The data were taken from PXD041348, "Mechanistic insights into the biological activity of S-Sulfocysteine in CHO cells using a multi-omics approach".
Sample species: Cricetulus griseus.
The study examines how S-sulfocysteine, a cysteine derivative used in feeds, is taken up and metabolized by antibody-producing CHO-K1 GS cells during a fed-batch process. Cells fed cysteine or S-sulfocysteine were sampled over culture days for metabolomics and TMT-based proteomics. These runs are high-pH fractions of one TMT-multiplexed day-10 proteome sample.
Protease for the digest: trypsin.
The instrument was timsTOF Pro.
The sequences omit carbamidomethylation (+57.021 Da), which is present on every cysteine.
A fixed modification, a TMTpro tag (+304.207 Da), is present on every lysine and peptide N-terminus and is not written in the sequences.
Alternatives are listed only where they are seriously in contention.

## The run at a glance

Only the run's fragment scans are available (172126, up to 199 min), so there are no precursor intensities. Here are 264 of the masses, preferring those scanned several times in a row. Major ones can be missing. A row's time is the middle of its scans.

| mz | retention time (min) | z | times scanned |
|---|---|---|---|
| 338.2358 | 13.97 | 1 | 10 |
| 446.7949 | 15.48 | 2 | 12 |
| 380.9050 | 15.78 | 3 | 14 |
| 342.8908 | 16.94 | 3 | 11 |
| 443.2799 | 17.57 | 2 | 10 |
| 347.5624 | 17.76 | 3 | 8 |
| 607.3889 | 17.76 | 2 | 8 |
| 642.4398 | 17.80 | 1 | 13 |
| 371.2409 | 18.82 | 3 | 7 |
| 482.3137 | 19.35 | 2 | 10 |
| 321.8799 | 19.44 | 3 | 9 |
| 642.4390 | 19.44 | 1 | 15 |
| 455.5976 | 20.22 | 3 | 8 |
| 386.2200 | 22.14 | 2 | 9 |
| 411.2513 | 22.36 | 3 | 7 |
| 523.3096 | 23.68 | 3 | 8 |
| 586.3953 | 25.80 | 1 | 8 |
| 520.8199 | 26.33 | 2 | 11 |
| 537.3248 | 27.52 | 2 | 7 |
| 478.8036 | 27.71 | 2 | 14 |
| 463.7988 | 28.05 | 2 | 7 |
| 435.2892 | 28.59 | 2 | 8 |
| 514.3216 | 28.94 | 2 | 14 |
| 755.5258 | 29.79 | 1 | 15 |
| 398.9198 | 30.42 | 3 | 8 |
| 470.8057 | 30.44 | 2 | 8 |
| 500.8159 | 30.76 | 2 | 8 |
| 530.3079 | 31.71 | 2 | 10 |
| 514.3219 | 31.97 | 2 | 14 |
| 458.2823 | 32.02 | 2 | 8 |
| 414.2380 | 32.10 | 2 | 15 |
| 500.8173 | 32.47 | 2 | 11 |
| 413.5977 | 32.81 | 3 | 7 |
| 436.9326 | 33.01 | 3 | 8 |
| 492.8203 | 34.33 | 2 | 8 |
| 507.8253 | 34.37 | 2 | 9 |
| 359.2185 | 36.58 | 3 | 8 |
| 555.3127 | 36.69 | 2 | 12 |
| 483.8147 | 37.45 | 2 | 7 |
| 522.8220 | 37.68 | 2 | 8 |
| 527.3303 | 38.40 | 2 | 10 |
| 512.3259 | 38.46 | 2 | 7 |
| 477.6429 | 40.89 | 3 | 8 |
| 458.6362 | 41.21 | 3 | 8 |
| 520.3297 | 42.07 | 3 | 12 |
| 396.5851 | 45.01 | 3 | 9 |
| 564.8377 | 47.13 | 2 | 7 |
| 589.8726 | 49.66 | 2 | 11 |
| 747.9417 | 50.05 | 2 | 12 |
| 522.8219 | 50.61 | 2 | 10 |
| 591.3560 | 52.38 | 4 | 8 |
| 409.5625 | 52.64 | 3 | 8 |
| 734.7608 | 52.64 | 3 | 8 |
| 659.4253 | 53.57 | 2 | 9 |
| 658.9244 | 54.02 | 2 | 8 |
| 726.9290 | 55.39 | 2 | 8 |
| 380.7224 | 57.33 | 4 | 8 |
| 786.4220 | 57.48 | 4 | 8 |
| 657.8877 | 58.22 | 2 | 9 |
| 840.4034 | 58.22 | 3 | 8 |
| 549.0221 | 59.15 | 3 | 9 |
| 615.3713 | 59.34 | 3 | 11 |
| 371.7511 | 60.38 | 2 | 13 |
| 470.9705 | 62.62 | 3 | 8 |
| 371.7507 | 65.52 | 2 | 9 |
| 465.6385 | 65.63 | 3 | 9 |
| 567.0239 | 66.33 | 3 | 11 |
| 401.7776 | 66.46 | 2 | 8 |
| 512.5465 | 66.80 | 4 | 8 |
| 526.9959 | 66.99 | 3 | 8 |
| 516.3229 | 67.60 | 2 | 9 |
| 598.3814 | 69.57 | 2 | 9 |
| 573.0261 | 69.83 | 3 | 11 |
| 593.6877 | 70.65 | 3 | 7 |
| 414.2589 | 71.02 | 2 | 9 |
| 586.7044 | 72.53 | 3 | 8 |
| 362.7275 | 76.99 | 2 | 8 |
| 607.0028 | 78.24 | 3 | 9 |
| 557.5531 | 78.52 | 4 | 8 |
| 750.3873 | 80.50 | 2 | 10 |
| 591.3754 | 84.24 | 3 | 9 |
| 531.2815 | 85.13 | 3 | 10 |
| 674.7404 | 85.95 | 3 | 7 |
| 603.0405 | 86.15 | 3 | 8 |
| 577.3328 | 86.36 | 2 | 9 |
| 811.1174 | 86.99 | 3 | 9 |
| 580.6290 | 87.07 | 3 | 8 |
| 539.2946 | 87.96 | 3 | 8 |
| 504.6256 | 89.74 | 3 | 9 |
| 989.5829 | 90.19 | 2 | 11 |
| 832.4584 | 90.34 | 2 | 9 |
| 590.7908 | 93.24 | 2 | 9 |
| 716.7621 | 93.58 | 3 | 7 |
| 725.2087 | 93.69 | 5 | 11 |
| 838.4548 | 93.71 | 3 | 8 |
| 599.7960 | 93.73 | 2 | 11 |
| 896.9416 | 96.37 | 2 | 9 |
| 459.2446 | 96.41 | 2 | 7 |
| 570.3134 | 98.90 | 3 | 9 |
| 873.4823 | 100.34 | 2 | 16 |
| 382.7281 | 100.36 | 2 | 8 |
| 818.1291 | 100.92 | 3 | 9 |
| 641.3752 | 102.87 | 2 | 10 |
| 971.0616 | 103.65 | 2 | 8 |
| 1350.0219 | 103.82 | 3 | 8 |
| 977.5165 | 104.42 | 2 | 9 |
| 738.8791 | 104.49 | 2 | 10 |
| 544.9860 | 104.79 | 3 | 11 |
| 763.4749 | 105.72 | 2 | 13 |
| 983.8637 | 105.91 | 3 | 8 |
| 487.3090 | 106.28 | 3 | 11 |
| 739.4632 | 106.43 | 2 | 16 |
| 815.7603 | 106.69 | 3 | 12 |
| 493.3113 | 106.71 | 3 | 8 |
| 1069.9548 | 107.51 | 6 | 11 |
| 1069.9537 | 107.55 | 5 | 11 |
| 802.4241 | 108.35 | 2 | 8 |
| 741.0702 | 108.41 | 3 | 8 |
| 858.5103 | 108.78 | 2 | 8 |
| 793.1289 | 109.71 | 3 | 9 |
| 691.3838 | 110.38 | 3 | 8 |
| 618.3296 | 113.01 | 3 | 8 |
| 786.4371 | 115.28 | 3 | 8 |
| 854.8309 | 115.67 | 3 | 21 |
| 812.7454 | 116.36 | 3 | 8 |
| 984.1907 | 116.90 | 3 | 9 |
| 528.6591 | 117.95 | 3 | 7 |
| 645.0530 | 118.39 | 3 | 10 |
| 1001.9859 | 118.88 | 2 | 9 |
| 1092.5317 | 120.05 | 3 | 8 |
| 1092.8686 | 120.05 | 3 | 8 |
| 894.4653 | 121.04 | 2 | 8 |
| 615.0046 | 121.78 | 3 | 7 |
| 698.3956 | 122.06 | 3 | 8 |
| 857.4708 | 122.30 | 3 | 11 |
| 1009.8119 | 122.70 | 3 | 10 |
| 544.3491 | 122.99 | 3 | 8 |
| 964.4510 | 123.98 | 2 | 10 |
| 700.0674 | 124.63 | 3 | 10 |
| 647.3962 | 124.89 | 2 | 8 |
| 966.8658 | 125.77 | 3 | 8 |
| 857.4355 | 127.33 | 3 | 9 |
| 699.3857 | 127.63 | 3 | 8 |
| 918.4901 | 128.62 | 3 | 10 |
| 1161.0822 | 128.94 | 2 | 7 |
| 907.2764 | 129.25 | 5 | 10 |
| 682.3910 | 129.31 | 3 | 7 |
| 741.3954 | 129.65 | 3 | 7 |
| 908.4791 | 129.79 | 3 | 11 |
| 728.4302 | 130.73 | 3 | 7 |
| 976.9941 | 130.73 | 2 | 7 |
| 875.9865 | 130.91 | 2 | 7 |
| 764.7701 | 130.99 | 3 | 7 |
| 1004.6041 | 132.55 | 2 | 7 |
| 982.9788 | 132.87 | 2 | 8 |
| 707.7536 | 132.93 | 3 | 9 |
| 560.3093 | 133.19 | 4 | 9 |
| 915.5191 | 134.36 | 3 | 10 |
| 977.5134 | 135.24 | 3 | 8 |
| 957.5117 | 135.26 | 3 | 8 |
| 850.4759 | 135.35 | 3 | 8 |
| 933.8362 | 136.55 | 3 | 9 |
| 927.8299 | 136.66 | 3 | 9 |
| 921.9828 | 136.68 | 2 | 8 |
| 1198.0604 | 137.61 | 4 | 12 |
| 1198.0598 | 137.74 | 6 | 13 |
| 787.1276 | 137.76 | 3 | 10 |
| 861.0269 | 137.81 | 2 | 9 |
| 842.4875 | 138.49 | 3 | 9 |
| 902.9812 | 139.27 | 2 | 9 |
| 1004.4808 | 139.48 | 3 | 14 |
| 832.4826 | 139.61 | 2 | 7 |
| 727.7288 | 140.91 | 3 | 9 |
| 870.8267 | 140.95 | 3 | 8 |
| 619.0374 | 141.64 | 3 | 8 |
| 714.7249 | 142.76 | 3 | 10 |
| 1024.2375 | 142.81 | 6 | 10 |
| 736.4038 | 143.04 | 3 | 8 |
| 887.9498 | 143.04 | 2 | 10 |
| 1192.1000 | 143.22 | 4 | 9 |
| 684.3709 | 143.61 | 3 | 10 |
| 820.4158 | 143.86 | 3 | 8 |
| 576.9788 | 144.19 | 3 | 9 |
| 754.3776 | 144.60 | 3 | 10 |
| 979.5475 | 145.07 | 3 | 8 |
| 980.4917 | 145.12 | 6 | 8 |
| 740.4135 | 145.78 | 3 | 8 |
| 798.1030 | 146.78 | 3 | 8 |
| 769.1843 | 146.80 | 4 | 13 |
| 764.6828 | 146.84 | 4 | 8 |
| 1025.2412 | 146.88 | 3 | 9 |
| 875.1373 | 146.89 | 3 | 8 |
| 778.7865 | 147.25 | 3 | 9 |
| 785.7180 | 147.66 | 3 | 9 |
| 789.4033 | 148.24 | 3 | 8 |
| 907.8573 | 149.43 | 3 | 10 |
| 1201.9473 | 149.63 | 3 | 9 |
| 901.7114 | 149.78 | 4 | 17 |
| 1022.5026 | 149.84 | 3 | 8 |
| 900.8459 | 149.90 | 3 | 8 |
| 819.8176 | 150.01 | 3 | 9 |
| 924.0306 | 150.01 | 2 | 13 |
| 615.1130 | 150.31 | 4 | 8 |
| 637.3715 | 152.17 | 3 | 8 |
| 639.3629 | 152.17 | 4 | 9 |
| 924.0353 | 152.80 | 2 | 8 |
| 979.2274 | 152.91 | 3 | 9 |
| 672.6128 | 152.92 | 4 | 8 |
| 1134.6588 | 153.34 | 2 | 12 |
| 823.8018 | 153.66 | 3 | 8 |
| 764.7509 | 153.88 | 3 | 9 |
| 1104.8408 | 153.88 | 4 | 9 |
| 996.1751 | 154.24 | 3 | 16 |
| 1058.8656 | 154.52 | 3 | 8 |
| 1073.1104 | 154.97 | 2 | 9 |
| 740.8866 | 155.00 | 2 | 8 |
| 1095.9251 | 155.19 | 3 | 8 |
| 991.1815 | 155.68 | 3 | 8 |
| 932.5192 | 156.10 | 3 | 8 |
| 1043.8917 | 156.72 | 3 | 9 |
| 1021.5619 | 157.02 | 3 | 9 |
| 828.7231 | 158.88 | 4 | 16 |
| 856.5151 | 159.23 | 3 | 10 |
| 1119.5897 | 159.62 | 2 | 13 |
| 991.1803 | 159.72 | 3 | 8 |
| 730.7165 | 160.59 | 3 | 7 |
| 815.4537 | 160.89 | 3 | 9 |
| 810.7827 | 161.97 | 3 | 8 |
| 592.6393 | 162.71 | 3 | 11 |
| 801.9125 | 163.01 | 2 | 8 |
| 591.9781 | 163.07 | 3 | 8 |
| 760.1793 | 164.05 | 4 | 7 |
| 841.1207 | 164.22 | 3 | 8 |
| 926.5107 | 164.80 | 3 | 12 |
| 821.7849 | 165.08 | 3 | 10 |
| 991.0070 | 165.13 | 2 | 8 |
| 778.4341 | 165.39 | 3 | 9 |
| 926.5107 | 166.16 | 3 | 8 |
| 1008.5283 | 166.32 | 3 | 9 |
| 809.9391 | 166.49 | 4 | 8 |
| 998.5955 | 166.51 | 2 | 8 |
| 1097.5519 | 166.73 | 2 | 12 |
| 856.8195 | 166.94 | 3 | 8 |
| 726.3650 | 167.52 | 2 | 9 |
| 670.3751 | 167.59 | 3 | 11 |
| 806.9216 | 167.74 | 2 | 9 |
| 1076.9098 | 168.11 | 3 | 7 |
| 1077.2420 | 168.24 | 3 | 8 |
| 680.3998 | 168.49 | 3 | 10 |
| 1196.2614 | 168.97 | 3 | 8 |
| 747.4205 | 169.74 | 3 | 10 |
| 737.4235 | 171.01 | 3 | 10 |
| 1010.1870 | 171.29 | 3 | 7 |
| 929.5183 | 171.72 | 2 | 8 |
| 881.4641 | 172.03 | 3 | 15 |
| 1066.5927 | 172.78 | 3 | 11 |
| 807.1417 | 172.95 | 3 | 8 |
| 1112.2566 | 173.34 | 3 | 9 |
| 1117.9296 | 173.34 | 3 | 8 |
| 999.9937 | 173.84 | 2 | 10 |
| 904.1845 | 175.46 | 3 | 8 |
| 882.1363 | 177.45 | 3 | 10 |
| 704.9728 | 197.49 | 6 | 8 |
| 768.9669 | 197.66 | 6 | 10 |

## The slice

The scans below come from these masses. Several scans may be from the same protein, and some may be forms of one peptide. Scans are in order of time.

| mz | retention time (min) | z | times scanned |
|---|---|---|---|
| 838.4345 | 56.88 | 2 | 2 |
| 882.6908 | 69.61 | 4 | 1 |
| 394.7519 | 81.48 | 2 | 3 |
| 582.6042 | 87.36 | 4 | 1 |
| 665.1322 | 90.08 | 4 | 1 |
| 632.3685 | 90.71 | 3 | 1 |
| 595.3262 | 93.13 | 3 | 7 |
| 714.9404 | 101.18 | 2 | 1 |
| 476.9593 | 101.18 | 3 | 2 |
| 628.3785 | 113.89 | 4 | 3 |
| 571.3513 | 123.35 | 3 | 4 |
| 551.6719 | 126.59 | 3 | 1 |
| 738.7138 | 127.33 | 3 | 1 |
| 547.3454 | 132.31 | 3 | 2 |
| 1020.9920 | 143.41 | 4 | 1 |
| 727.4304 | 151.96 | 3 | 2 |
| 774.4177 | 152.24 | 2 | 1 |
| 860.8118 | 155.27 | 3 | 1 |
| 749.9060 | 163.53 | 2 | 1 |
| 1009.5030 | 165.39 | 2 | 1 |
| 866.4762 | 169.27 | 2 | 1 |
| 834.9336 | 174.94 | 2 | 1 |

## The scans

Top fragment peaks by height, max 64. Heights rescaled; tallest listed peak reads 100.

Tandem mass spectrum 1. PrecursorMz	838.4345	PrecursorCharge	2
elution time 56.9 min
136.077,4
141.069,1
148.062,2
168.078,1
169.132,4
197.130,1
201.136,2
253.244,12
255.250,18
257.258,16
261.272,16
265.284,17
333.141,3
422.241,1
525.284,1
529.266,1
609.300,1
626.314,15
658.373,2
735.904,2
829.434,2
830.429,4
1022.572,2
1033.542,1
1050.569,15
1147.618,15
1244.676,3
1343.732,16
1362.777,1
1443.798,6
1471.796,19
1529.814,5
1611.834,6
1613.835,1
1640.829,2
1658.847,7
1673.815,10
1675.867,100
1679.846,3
First choice: RPQYSNPPVQGE - 99%
Assigned peaks: 1675.867 is parent, 1471.796 is b10, 1343.732 is b9, 1147.618 is b7, 1050.569 is b6, 626.314 is y6, 1443.798 is a10, 136.077 is immonium Y, 333.141 is y3, 1244.676 is b8, 148.062 is y1, 829.434 is parent-H2O(2+), 1022.572 is a6, 1033.542 is b6-NH3, 609.300 is y6-NH3, 529.266 is y5, 422.241 is internal PPVQ

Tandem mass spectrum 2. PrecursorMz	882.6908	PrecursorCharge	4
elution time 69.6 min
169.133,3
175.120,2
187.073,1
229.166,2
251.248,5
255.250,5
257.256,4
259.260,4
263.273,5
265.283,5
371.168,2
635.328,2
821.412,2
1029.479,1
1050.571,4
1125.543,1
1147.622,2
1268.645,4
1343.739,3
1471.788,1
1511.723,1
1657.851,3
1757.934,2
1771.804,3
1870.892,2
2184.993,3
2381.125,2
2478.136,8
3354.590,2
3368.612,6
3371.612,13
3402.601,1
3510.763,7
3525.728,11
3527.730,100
Compared with scan 1, this peptide measures about 1851.88 Da heavier. Recurring here: scan 1's b6, b7, b9 and b10. Shifted by that mass: that scan's y3 to 2184.993 (y21 here), y5 to 2381.125 (y23 here).
First choice: RPQYSNPPVQGEVMEGADNQGAGEQGRPVR - 90%
Assigned peaks: 3527.730 is parent, 2478.136 is y24, 1268.645 is y12, 1050.571 is b6, 1771.804 is y17, 1343.739 is b9, 1657.851 is b12, 2184.993 is y21, 1147.622 is b7, 2381.125 is y23, 175.120 is y1, 1870.892 is y18, 1471.788 is b10, 1511.723 is y15

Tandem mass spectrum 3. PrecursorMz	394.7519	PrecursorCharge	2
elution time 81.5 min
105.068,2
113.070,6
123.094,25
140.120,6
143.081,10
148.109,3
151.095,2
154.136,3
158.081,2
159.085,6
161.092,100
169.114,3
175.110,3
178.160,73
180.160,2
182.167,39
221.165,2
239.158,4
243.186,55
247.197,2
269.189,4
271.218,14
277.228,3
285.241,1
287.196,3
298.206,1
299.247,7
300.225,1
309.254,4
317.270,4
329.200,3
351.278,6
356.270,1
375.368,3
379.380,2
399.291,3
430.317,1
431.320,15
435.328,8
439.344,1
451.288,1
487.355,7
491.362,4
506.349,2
First choice: unassigned

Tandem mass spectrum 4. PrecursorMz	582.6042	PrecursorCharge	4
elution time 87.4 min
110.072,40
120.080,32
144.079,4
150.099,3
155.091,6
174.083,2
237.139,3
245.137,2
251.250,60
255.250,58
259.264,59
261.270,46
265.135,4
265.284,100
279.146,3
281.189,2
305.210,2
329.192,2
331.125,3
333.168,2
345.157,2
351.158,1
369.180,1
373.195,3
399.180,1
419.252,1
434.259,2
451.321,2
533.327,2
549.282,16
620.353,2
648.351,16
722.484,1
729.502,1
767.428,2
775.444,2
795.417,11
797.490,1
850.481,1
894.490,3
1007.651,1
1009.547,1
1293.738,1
First choice: EDVFVHQTAIKK - 99%
Assigned peaks: 110.072 is immonium H, 120.080 is immonium F, 648.351 is b3, 549.282 is b2, 795.417 is b4, 894.490 is b5, 620.353 is a3, 767.428 is a4, 451.321 is y1, 434.259 is b1

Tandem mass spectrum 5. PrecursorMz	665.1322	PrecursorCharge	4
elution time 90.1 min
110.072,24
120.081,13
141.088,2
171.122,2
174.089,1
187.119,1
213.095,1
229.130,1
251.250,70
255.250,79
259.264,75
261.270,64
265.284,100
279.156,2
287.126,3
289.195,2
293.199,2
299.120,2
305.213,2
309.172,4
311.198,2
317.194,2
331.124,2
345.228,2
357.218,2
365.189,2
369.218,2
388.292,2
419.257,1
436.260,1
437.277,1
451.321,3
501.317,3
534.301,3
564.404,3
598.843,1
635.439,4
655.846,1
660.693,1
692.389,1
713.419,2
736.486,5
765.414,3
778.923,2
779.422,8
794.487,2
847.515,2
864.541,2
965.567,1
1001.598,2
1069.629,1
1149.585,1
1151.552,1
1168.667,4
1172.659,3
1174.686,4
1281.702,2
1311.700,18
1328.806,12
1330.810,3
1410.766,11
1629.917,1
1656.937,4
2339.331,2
First choice: NDTKEDVFVHQTAIK - 99%
Assigned peaks: 110.072 is immonium H, 1311.700 is b6, 120.081 is immonium F, 1328.806 is y9-H2O, 1410.766 is b7, 779.422 is b8(2+), 736.486 is y4, 635.439 is y3, 451.321 is y1, 564.404 is y2, 864.541 is y5, 847.515 is y5-NH3, 1001.598 is y6, 305.213 is intact tag, 419.257 is b1, 598.843 is b5(2+)

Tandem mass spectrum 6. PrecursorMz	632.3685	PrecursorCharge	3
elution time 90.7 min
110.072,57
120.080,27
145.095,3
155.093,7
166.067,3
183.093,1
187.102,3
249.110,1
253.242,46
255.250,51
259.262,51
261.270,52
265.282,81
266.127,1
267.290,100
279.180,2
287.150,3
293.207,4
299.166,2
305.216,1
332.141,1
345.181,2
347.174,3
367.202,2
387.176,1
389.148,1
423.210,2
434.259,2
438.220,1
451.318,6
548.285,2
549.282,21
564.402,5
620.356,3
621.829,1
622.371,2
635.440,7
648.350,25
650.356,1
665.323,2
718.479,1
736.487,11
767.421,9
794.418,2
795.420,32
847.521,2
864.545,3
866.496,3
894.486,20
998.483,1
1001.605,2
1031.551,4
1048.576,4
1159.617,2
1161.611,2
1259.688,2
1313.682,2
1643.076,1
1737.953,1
Relative to scan 4, the neutral mass is about 432.30 Da lighter. Shared peaks include scan 4's b1, b2, b3, b4, b5 and y1.
First choice: EDVFVHQTAIK - 99%
Assigned peaks: 110.072 is immonium H, 795.420 is b4, 120.080 is immonium F, 648.350 is b3, 549.282 is b2, 894.486 is b5, 736.487 is y4, 767.421 is a4, 635.440 is y3, 451.318 is y1, 564.402 is y2, 1031.551 is b6, 866.496 is a5, 864.545 is y5, 620.356 is a3, 434.259 is b1, 1001.605 is y6, 1313.682 is b9-H2O, 847.521 is y5-NH3, 718.479 is y4-H2O, 621.829 is b8-H2O(2+), 305.216 is intact tag

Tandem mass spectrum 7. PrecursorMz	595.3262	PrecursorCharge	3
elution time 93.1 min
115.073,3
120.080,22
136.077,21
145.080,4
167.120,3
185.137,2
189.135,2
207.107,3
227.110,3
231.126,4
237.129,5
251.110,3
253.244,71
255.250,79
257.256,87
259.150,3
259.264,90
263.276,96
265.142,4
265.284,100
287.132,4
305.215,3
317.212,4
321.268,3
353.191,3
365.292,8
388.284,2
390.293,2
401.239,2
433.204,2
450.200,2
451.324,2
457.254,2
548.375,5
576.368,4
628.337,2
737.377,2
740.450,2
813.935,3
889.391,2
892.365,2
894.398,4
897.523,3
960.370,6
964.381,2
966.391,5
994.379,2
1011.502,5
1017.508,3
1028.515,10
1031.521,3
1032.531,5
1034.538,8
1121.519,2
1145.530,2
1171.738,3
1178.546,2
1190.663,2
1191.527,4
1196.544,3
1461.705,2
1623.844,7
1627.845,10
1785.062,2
First choice: unidentified

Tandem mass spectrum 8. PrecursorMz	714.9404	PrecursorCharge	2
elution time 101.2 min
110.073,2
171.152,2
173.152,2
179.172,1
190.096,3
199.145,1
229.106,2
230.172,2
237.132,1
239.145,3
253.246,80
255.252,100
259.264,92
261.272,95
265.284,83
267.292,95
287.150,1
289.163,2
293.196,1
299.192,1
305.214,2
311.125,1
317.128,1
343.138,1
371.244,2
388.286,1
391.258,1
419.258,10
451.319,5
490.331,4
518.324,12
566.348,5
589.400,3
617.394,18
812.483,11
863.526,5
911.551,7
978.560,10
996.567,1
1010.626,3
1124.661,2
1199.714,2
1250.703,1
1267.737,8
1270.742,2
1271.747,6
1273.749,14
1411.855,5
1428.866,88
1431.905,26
First choice: NVVVFDK - 90%
Assigned peaks: 1428.866 is parent, 617.394 is b3, 518.324 is b2, 812.483 is y4, 978.560 is b6, 419.258 is b1, 911.551 is y5, 451.319 is y1, 566.348 is y2, 863.526 is b5, 490.331 is a2, 589.400 is a3, 1010.626 is y6, 305.214 is intact tag, 391.258 is a1

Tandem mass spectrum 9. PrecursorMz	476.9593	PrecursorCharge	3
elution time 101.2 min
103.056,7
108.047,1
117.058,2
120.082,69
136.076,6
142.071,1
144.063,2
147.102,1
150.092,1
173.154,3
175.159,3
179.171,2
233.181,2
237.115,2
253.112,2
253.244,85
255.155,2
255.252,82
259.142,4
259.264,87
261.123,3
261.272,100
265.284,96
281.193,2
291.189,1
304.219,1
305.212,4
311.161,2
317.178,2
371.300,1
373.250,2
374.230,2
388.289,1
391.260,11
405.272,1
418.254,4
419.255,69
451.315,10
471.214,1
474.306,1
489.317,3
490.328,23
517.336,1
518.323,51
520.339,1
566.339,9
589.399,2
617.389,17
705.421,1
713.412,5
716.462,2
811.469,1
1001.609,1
Same neutral mass as scan 8, at another charge and at about the same time. Recurring here: that scan's b1, b2, b3, y1 and y2.
First choice: NVVVFDK - 99%
Assigned peaks: 120.082 is immonium F, 419.255 is b1, 518.323 is b2, 490.328 is a2, 617.389 is b3, 391.260 is a1, 451.315 is y1, 566.339 is y2, 713.412 is y3, 305.212 is intact tag, 589.399 is a3, 716.462 is b4

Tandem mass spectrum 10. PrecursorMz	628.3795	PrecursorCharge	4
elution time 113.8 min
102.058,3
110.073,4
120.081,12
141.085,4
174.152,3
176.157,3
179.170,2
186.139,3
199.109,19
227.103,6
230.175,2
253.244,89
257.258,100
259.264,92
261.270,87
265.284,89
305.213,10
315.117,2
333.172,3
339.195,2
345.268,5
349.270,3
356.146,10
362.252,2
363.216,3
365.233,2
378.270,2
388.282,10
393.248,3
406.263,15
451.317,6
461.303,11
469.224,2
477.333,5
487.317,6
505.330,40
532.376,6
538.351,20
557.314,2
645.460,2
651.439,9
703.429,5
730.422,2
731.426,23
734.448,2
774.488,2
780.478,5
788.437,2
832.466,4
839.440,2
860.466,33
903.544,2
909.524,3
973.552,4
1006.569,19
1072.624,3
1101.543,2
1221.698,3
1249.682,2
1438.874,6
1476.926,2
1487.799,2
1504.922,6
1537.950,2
First choice: TVPEELVKPEELSK - 99%
Assigned peaks: 505.330 is b2, 860.466 is b5, 731.426 is b4, 538.351 is y2, 1006.569 is y6, 406.263 is b1, 356.146 is internal PEE, 305.213 is intact tag, 651.439 is y3, 1504.922 is b8, 487.317 is b2-H2O, 451.317 is y1, 1438.874 is y7, 780.478 is y4, 477.333 is a2, 703.429 is a4, 973.552 is b6, 909.524 is y5, 1072.624 is b7, 645.460 is internal LVK, 1476.926 is a8, 1537.950 is y8, 378.270 is a1

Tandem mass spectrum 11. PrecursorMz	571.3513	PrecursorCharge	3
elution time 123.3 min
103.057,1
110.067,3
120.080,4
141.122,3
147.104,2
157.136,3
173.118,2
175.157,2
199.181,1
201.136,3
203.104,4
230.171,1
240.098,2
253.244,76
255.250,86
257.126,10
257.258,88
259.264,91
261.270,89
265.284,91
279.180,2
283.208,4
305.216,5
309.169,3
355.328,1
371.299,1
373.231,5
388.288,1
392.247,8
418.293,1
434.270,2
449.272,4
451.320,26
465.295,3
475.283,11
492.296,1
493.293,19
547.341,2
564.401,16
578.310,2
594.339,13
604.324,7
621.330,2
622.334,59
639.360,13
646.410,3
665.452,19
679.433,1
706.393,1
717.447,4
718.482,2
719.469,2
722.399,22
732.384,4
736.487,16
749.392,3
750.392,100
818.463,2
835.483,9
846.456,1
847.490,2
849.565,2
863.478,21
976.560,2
First choice: STEQILATLK - 99%
Assigned peaks: 750.392 is b4, 622.334 is b3, 451.320 is y1, 722.399 is a4, 863.478 is b5, 493.293 is b2, 665.452 is y3, 564.401 is y2, 736.487 is y4, 594.339 is a3, 475.283 is b2-H2O, 835.483 is a5, 392.247 is b1, 604.324 is b3-H2O, 305.216 is intact tag, 732.384 is b4-H2O, 465.295 is a2, 849.565 is y5, 718.482 is y4-H2O, 719.469 is y4-NH3, 976.560 is b6, 846.456 is b5-NH3

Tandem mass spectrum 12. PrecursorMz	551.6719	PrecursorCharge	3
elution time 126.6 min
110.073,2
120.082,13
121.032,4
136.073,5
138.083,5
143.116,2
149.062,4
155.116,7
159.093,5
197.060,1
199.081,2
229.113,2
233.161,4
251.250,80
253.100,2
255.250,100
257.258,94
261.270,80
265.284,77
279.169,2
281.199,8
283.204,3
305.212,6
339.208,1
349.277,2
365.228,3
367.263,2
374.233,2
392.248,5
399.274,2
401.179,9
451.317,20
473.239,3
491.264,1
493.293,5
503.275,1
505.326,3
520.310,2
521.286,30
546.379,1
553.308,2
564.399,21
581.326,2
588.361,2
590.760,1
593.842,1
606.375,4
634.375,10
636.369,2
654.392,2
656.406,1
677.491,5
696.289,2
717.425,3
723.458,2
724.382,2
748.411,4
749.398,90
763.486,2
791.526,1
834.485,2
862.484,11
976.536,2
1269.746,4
First choice: SEIDLNLIK - 99%
Assigned peaks: 749.398 is b4, 521.286 is b2, 564.399 is y2, 451.317 is y1, 862.484 is b5, 634.375 is b3, 305.212 is intact tag, 392.248 is b1, 493.293 is a2, 677.491 is y3, 606.375 is a3, 834.485 is a5, 976.536 is b6, 791.526 is y4, 503.275 is b2-H2O

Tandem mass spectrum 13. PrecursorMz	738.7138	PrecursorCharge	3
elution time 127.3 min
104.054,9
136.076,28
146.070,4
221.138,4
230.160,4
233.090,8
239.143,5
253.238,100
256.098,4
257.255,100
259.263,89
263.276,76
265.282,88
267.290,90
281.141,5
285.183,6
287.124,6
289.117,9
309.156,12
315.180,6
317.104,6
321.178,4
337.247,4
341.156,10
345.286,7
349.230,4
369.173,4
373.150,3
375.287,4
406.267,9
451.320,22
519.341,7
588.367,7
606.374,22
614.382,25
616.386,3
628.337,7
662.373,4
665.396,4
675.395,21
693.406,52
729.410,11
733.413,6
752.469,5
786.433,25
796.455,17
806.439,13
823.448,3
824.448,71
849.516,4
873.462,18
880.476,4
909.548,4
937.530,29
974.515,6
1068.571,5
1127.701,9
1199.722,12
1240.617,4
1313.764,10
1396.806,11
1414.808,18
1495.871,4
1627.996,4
First choice: TLSSMIMGDTSGDYK - 99%
Assigned peaks: 824.448 is b5, 693.406 is b4, 937.530 is b6, 136.076 is immonium Y, 786.433 is y4, 614.382 is y2, 451.320 is y1, 606.374 is b3, 675.395 is b4-H2O, 873.462 is y5, 796.455 is a5, 806.439 is b5-H2O, 729.410 is y3, 104.054 is immonium M, 406.267 is b1, 519.341 is b2, 588.367 is b3-H2O, 974.515 is y6, 1068.571 is b7, 1240.617 is b9

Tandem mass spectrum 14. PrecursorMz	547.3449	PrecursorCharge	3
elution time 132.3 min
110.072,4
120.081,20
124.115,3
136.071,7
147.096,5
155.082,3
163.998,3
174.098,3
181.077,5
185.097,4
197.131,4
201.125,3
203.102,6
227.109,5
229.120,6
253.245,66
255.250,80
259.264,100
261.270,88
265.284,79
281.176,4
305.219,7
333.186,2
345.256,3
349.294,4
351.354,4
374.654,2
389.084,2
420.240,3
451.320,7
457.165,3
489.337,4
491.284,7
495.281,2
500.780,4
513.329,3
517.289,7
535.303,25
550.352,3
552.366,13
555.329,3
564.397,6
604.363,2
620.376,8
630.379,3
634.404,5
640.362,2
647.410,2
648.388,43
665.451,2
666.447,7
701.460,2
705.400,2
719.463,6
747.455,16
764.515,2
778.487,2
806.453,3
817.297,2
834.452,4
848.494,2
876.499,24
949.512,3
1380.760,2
First choice: ETLVEVLTK - 99%
Assigned peaks: 648.388 is b3, 535.303 is b2, 876.499 is b5, 747.455 is b4, 552.366 is y2, 451.320 is y1, 517.289 is b2-H2O, 719.463 is a4, 630.379 is b3-H2O, 665.451 is y3, 764.515 is y4

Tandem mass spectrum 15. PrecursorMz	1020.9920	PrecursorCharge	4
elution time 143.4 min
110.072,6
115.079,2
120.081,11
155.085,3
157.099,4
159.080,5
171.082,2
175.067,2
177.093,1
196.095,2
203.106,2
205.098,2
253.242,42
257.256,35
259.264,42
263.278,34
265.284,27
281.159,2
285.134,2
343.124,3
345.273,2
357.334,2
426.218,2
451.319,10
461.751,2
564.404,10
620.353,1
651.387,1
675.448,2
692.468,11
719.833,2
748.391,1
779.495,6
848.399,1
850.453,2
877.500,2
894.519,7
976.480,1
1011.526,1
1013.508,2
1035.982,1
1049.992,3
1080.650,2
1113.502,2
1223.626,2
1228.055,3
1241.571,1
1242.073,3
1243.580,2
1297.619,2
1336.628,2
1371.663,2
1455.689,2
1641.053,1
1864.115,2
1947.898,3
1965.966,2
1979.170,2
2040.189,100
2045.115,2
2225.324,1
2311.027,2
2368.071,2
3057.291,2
First choice: unknown

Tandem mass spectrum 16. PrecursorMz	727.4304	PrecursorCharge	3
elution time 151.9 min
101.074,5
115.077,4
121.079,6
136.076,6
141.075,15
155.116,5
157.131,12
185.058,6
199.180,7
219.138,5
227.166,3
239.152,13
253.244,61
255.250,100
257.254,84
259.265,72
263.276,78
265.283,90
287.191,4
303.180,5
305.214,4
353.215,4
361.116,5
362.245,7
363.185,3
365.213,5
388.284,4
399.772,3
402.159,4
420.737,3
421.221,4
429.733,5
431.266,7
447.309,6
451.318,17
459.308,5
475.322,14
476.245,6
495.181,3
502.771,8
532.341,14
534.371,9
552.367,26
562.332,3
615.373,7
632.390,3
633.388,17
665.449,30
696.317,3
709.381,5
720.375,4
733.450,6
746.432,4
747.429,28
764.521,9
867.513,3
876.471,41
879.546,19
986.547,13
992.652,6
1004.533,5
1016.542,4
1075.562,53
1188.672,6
First choice: GIGTNEQAIIDVLTK - 99%
Assigned peaks: 1075.562 is b8, 876.471 is b6, 665.449 is y3, 747.429 is b5, 552.367 is y2, 879.546 is y5, 633.388 is b4, 451.318 is y1, 532.341 is b3, 475.322 is b2, 764.521 is y4, 615.373 is b4-H2O, 431.266 is y5-H2O(2+), 1188.672 is b9, 1004.533 is b7, 305.214 is intact tag, 402.159 is internal GTNE

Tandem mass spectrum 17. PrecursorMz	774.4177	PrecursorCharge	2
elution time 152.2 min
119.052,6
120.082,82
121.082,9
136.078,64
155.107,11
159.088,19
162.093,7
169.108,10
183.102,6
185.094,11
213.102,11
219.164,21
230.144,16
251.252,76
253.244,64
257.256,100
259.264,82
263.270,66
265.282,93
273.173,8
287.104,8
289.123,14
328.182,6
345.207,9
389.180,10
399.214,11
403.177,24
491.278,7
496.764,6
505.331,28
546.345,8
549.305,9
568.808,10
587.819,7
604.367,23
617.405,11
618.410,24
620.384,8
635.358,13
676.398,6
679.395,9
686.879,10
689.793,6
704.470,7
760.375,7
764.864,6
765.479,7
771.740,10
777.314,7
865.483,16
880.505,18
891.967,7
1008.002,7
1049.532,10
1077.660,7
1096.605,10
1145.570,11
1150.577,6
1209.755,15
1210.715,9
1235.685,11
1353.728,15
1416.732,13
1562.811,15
First choice: SLIFDQSGTYL - 40%; else something else - 60%
Assigned peaks: 120.082 is immonium F, 136.078 is immonium Y, 505.331 is b2, 618.410 is b3, 880.505 is b5, 1416.732 is b10, 765.479 is b4

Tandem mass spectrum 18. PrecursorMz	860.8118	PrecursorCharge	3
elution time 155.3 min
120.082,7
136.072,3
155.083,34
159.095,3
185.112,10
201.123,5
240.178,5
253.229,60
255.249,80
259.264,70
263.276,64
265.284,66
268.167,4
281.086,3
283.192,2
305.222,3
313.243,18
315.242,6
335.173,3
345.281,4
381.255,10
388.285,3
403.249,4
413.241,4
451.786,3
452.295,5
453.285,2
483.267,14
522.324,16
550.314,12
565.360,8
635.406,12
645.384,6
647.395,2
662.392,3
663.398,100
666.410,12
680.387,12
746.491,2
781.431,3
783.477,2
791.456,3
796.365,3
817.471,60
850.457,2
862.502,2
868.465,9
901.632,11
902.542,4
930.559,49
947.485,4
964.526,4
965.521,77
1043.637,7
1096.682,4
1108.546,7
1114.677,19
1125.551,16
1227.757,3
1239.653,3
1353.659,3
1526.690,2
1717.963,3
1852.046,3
First choice: SASIPGILALDLCPSDTNK - 99%
Assigned peaks: 663.398 is b4, 965.521 is y6, 817.471 is b6, 930.559 is b7, 155.083 is internal PG, 1114.677 is b9, 522.324 is a3, 1125.551 is y7, 483.267 is y6(2+), 550.314 is b3, 666.410 is y3, 635.406 is a4, 868.465 is y5, 565.360 is y2, 1043.637 is b8, 645.384 is b4-H2O, 201.123 is internal SI, 413.241 is internal LALD, 268.167 is internal IPG, 1353.659 is y9, 1227.757 is b10, 781.431 is y4, 850.457 is y5-H2O

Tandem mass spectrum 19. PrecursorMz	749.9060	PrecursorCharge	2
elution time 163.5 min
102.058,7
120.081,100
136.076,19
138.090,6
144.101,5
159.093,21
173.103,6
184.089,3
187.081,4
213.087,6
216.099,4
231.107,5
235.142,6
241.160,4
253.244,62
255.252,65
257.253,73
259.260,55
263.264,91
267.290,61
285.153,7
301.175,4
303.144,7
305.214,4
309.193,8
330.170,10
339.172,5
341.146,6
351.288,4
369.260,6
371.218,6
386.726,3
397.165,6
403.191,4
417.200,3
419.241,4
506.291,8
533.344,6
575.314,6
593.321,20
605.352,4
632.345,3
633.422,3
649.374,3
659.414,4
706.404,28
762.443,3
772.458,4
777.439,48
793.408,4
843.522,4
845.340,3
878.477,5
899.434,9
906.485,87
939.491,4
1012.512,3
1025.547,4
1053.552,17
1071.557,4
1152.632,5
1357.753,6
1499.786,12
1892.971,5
First choice: NSSLAEFVQSL - 98%
Assigned peaks: 120.081 is immonium F, 906.485 is b6, 777.439 is b5, 706.404 is b4, 593.321 is b3, 1053.552 is b7, 506.291 is b2, 575.314 is b3-H2O, 793.408 is y7, 305.214 is intact tag

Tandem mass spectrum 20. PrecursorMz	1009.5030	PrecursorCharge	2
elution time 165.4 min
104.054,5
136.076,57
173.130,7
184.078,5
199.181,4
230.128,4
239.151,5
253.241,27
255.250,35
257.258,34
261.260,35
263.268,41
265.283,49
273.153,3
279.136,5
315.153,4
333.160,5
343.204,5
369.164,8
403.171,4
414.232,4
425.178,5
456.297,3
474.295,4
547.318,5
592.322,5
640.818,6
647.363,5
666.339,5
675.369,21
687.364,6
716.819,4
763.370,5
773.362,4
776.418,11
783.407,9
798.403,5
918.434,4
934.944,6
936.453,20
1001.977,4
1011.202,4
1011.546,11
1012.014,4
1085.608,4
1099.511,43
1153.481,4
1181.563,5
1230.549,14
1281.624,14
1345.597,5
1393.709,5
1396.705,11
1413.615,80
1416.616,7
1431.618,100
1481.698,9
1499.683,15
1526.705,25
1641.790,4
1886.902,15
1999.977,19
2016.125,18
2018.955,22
First choice: NQGATCYMNSLLQTL - 99%
Assigned peaks: 1431.618 is b10, 1413.615 is b10-H2O, 136.076 is immonium Y, 1099.511 is b7, 1526.705 is b11-H2O, 675.369 is b4, 936.453 is b6, 1886.902 is b14, 1230.549 is b8, 776.418 is b5, 104.054 is immonium M, 343.204 is y3-H2O, 547.318 is b2, 474.295 is y4, 918.434 is b6-H2O

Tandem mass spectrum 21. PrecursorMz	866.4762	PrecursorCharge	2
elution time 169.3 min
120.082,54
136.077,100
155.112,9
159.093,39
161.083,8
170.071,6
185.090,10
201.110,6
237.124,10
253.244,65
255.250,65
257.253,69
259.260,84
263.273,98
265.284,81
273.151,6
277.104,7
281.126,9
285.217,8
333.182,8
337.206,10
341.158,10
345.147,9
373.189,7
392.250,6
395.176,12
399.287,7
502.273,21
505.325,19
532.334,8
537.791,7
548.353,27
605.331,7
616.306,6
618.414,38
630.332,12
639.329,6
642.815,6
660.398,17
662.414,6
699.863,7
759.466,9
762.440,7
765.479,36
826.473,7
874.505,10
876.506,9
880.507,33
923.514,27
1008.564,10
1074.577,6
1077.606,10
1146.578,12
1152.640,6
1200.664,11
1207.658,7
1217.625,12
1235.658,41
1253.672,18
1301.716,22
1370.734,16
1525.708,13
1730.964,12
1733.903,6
First choice: SLIFDQSGTYLAL - 99%
Assigned peaks: 136.077 is immonium Y, 120.082 is immonium F, 1235.658 is b9-H2O, 618.414 is b3, 765.479 is b4, 880.507 is b5, 505.325 is b2, 1253.672 is b9, 1077.606 is b7-H2O, 1008.564 is b6, 392.250 is b1, 1152.640 is b8

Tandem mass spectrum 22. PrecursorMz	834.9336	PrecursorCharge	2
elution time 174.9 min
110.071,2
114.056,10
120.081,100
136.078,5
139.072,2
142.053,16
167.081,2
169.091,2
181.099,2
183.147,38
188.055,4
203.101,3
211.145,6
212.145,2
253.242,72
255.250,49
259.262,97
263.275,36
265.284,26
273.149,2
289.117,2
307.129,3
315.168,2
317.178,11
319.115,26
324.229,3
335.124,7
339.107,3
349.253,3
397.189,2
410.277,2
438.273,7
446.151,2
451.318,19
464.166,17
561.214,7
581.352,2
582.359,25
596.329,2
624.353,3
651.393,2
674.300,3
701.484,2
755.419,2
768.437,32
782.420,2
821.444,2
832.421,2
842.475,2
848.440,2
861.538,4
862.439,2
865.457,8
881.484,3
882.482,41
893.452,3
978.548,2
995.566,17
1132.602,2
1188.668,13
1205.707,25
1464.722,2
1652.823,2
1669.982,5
First choice: unidentified

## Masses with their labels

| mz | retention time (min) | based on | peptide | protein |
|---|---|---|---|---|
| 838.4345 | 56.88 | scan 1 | RPQYSNPPVQGE | Ybx1 |
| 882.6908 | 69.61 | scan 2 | RPQYSNPPVQGEVMEGADNQGAGEQGRPVR | Ybx1 |
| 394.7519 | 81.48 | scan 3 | unassigned | - |
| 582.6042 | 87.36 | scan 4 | EDVFVHQTAIKK | Ybx1 |
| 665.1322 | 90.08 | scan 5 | NDTKEDVFVHQTAIK | Ybx1 |
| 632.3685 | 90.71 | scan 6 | EDVFVHQTAIK | Ybx1 |
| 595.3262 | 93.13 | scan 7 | unassigned | - |
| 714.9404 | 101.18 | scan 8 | NVVVFDK | Prpf19 |
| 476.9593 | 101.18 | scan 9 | NVVVFDK | Prpf19 |
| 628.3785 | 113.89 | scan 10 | TVPEELVKPEELSK | Prpf19 |
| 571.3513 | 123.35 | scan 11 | STEQILATLK | Prpf19 |
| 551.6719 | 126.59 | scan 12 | SEIDLNLIK | Annexin (A0A8C2M6L5) |
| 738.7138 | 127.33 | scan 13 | TLSSMIMGDTSGDYK | Annexin (A0A8C2M6L5) |
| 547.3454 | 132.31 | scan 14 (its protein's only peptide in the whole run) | ETLVEVLTK | Vesicle transport protein USE1 (A0A061IMH7) (rests on one peptide) |
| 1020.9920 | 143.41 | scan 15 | unassigned | - |
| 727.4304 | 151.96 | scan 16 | GIGTNEQAIIDVLTK | Annexin (A0A8C2M6L5) |
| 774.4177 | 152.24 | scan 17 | SLIFDQSGTYL (only a guess) | Prpf19, if the peptide is right |
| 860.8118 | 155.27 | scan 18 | SASIPGILALDLCPSDTNK | Prpf19 |
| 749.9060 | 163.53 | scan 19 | NSSLAEFVQSL | Usp7 |
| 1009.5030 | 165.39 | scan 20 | NQGATCYMNSLLQTL | Usp7 |
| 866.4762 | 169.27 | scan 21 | SLIFDQSGTYLAL | Prpf19 |
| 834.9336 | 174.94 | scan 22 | unassigned | - |

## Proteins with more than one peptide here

- Scans 1, 2, 4, 5 and 6: 5 peptides of Y box protein 1 (Ybx1, A0A8C2LH34). These scans cover residues 76-91 and 203-232 of its 322 residues.
- Scans 8, 9, 10, 11, 18 and 21: 5 peptides of Pre-mRNA-processing factor 19 (Prpf19, A0A9J7JIS8). These scans cover residues 212-225, 237-255, 264-280 and 459-471 of its 523 residues. Scan 17 may belong here too.
- Scans 12, 13 and 16: 3 peptides of Annexin (LOC100773073, A0A8C2M6L5). These scans cover residues 36-50, 284-292 and 302-316 of its 327 residues.
- Scans 19 and 20: 2 peptides of Ubiquitin carboxyl-terminal hydrolase 7 (Usp7, A0A8C2MFR0). These scans cover residues 218-232 and 599-609 of its 1102 residues.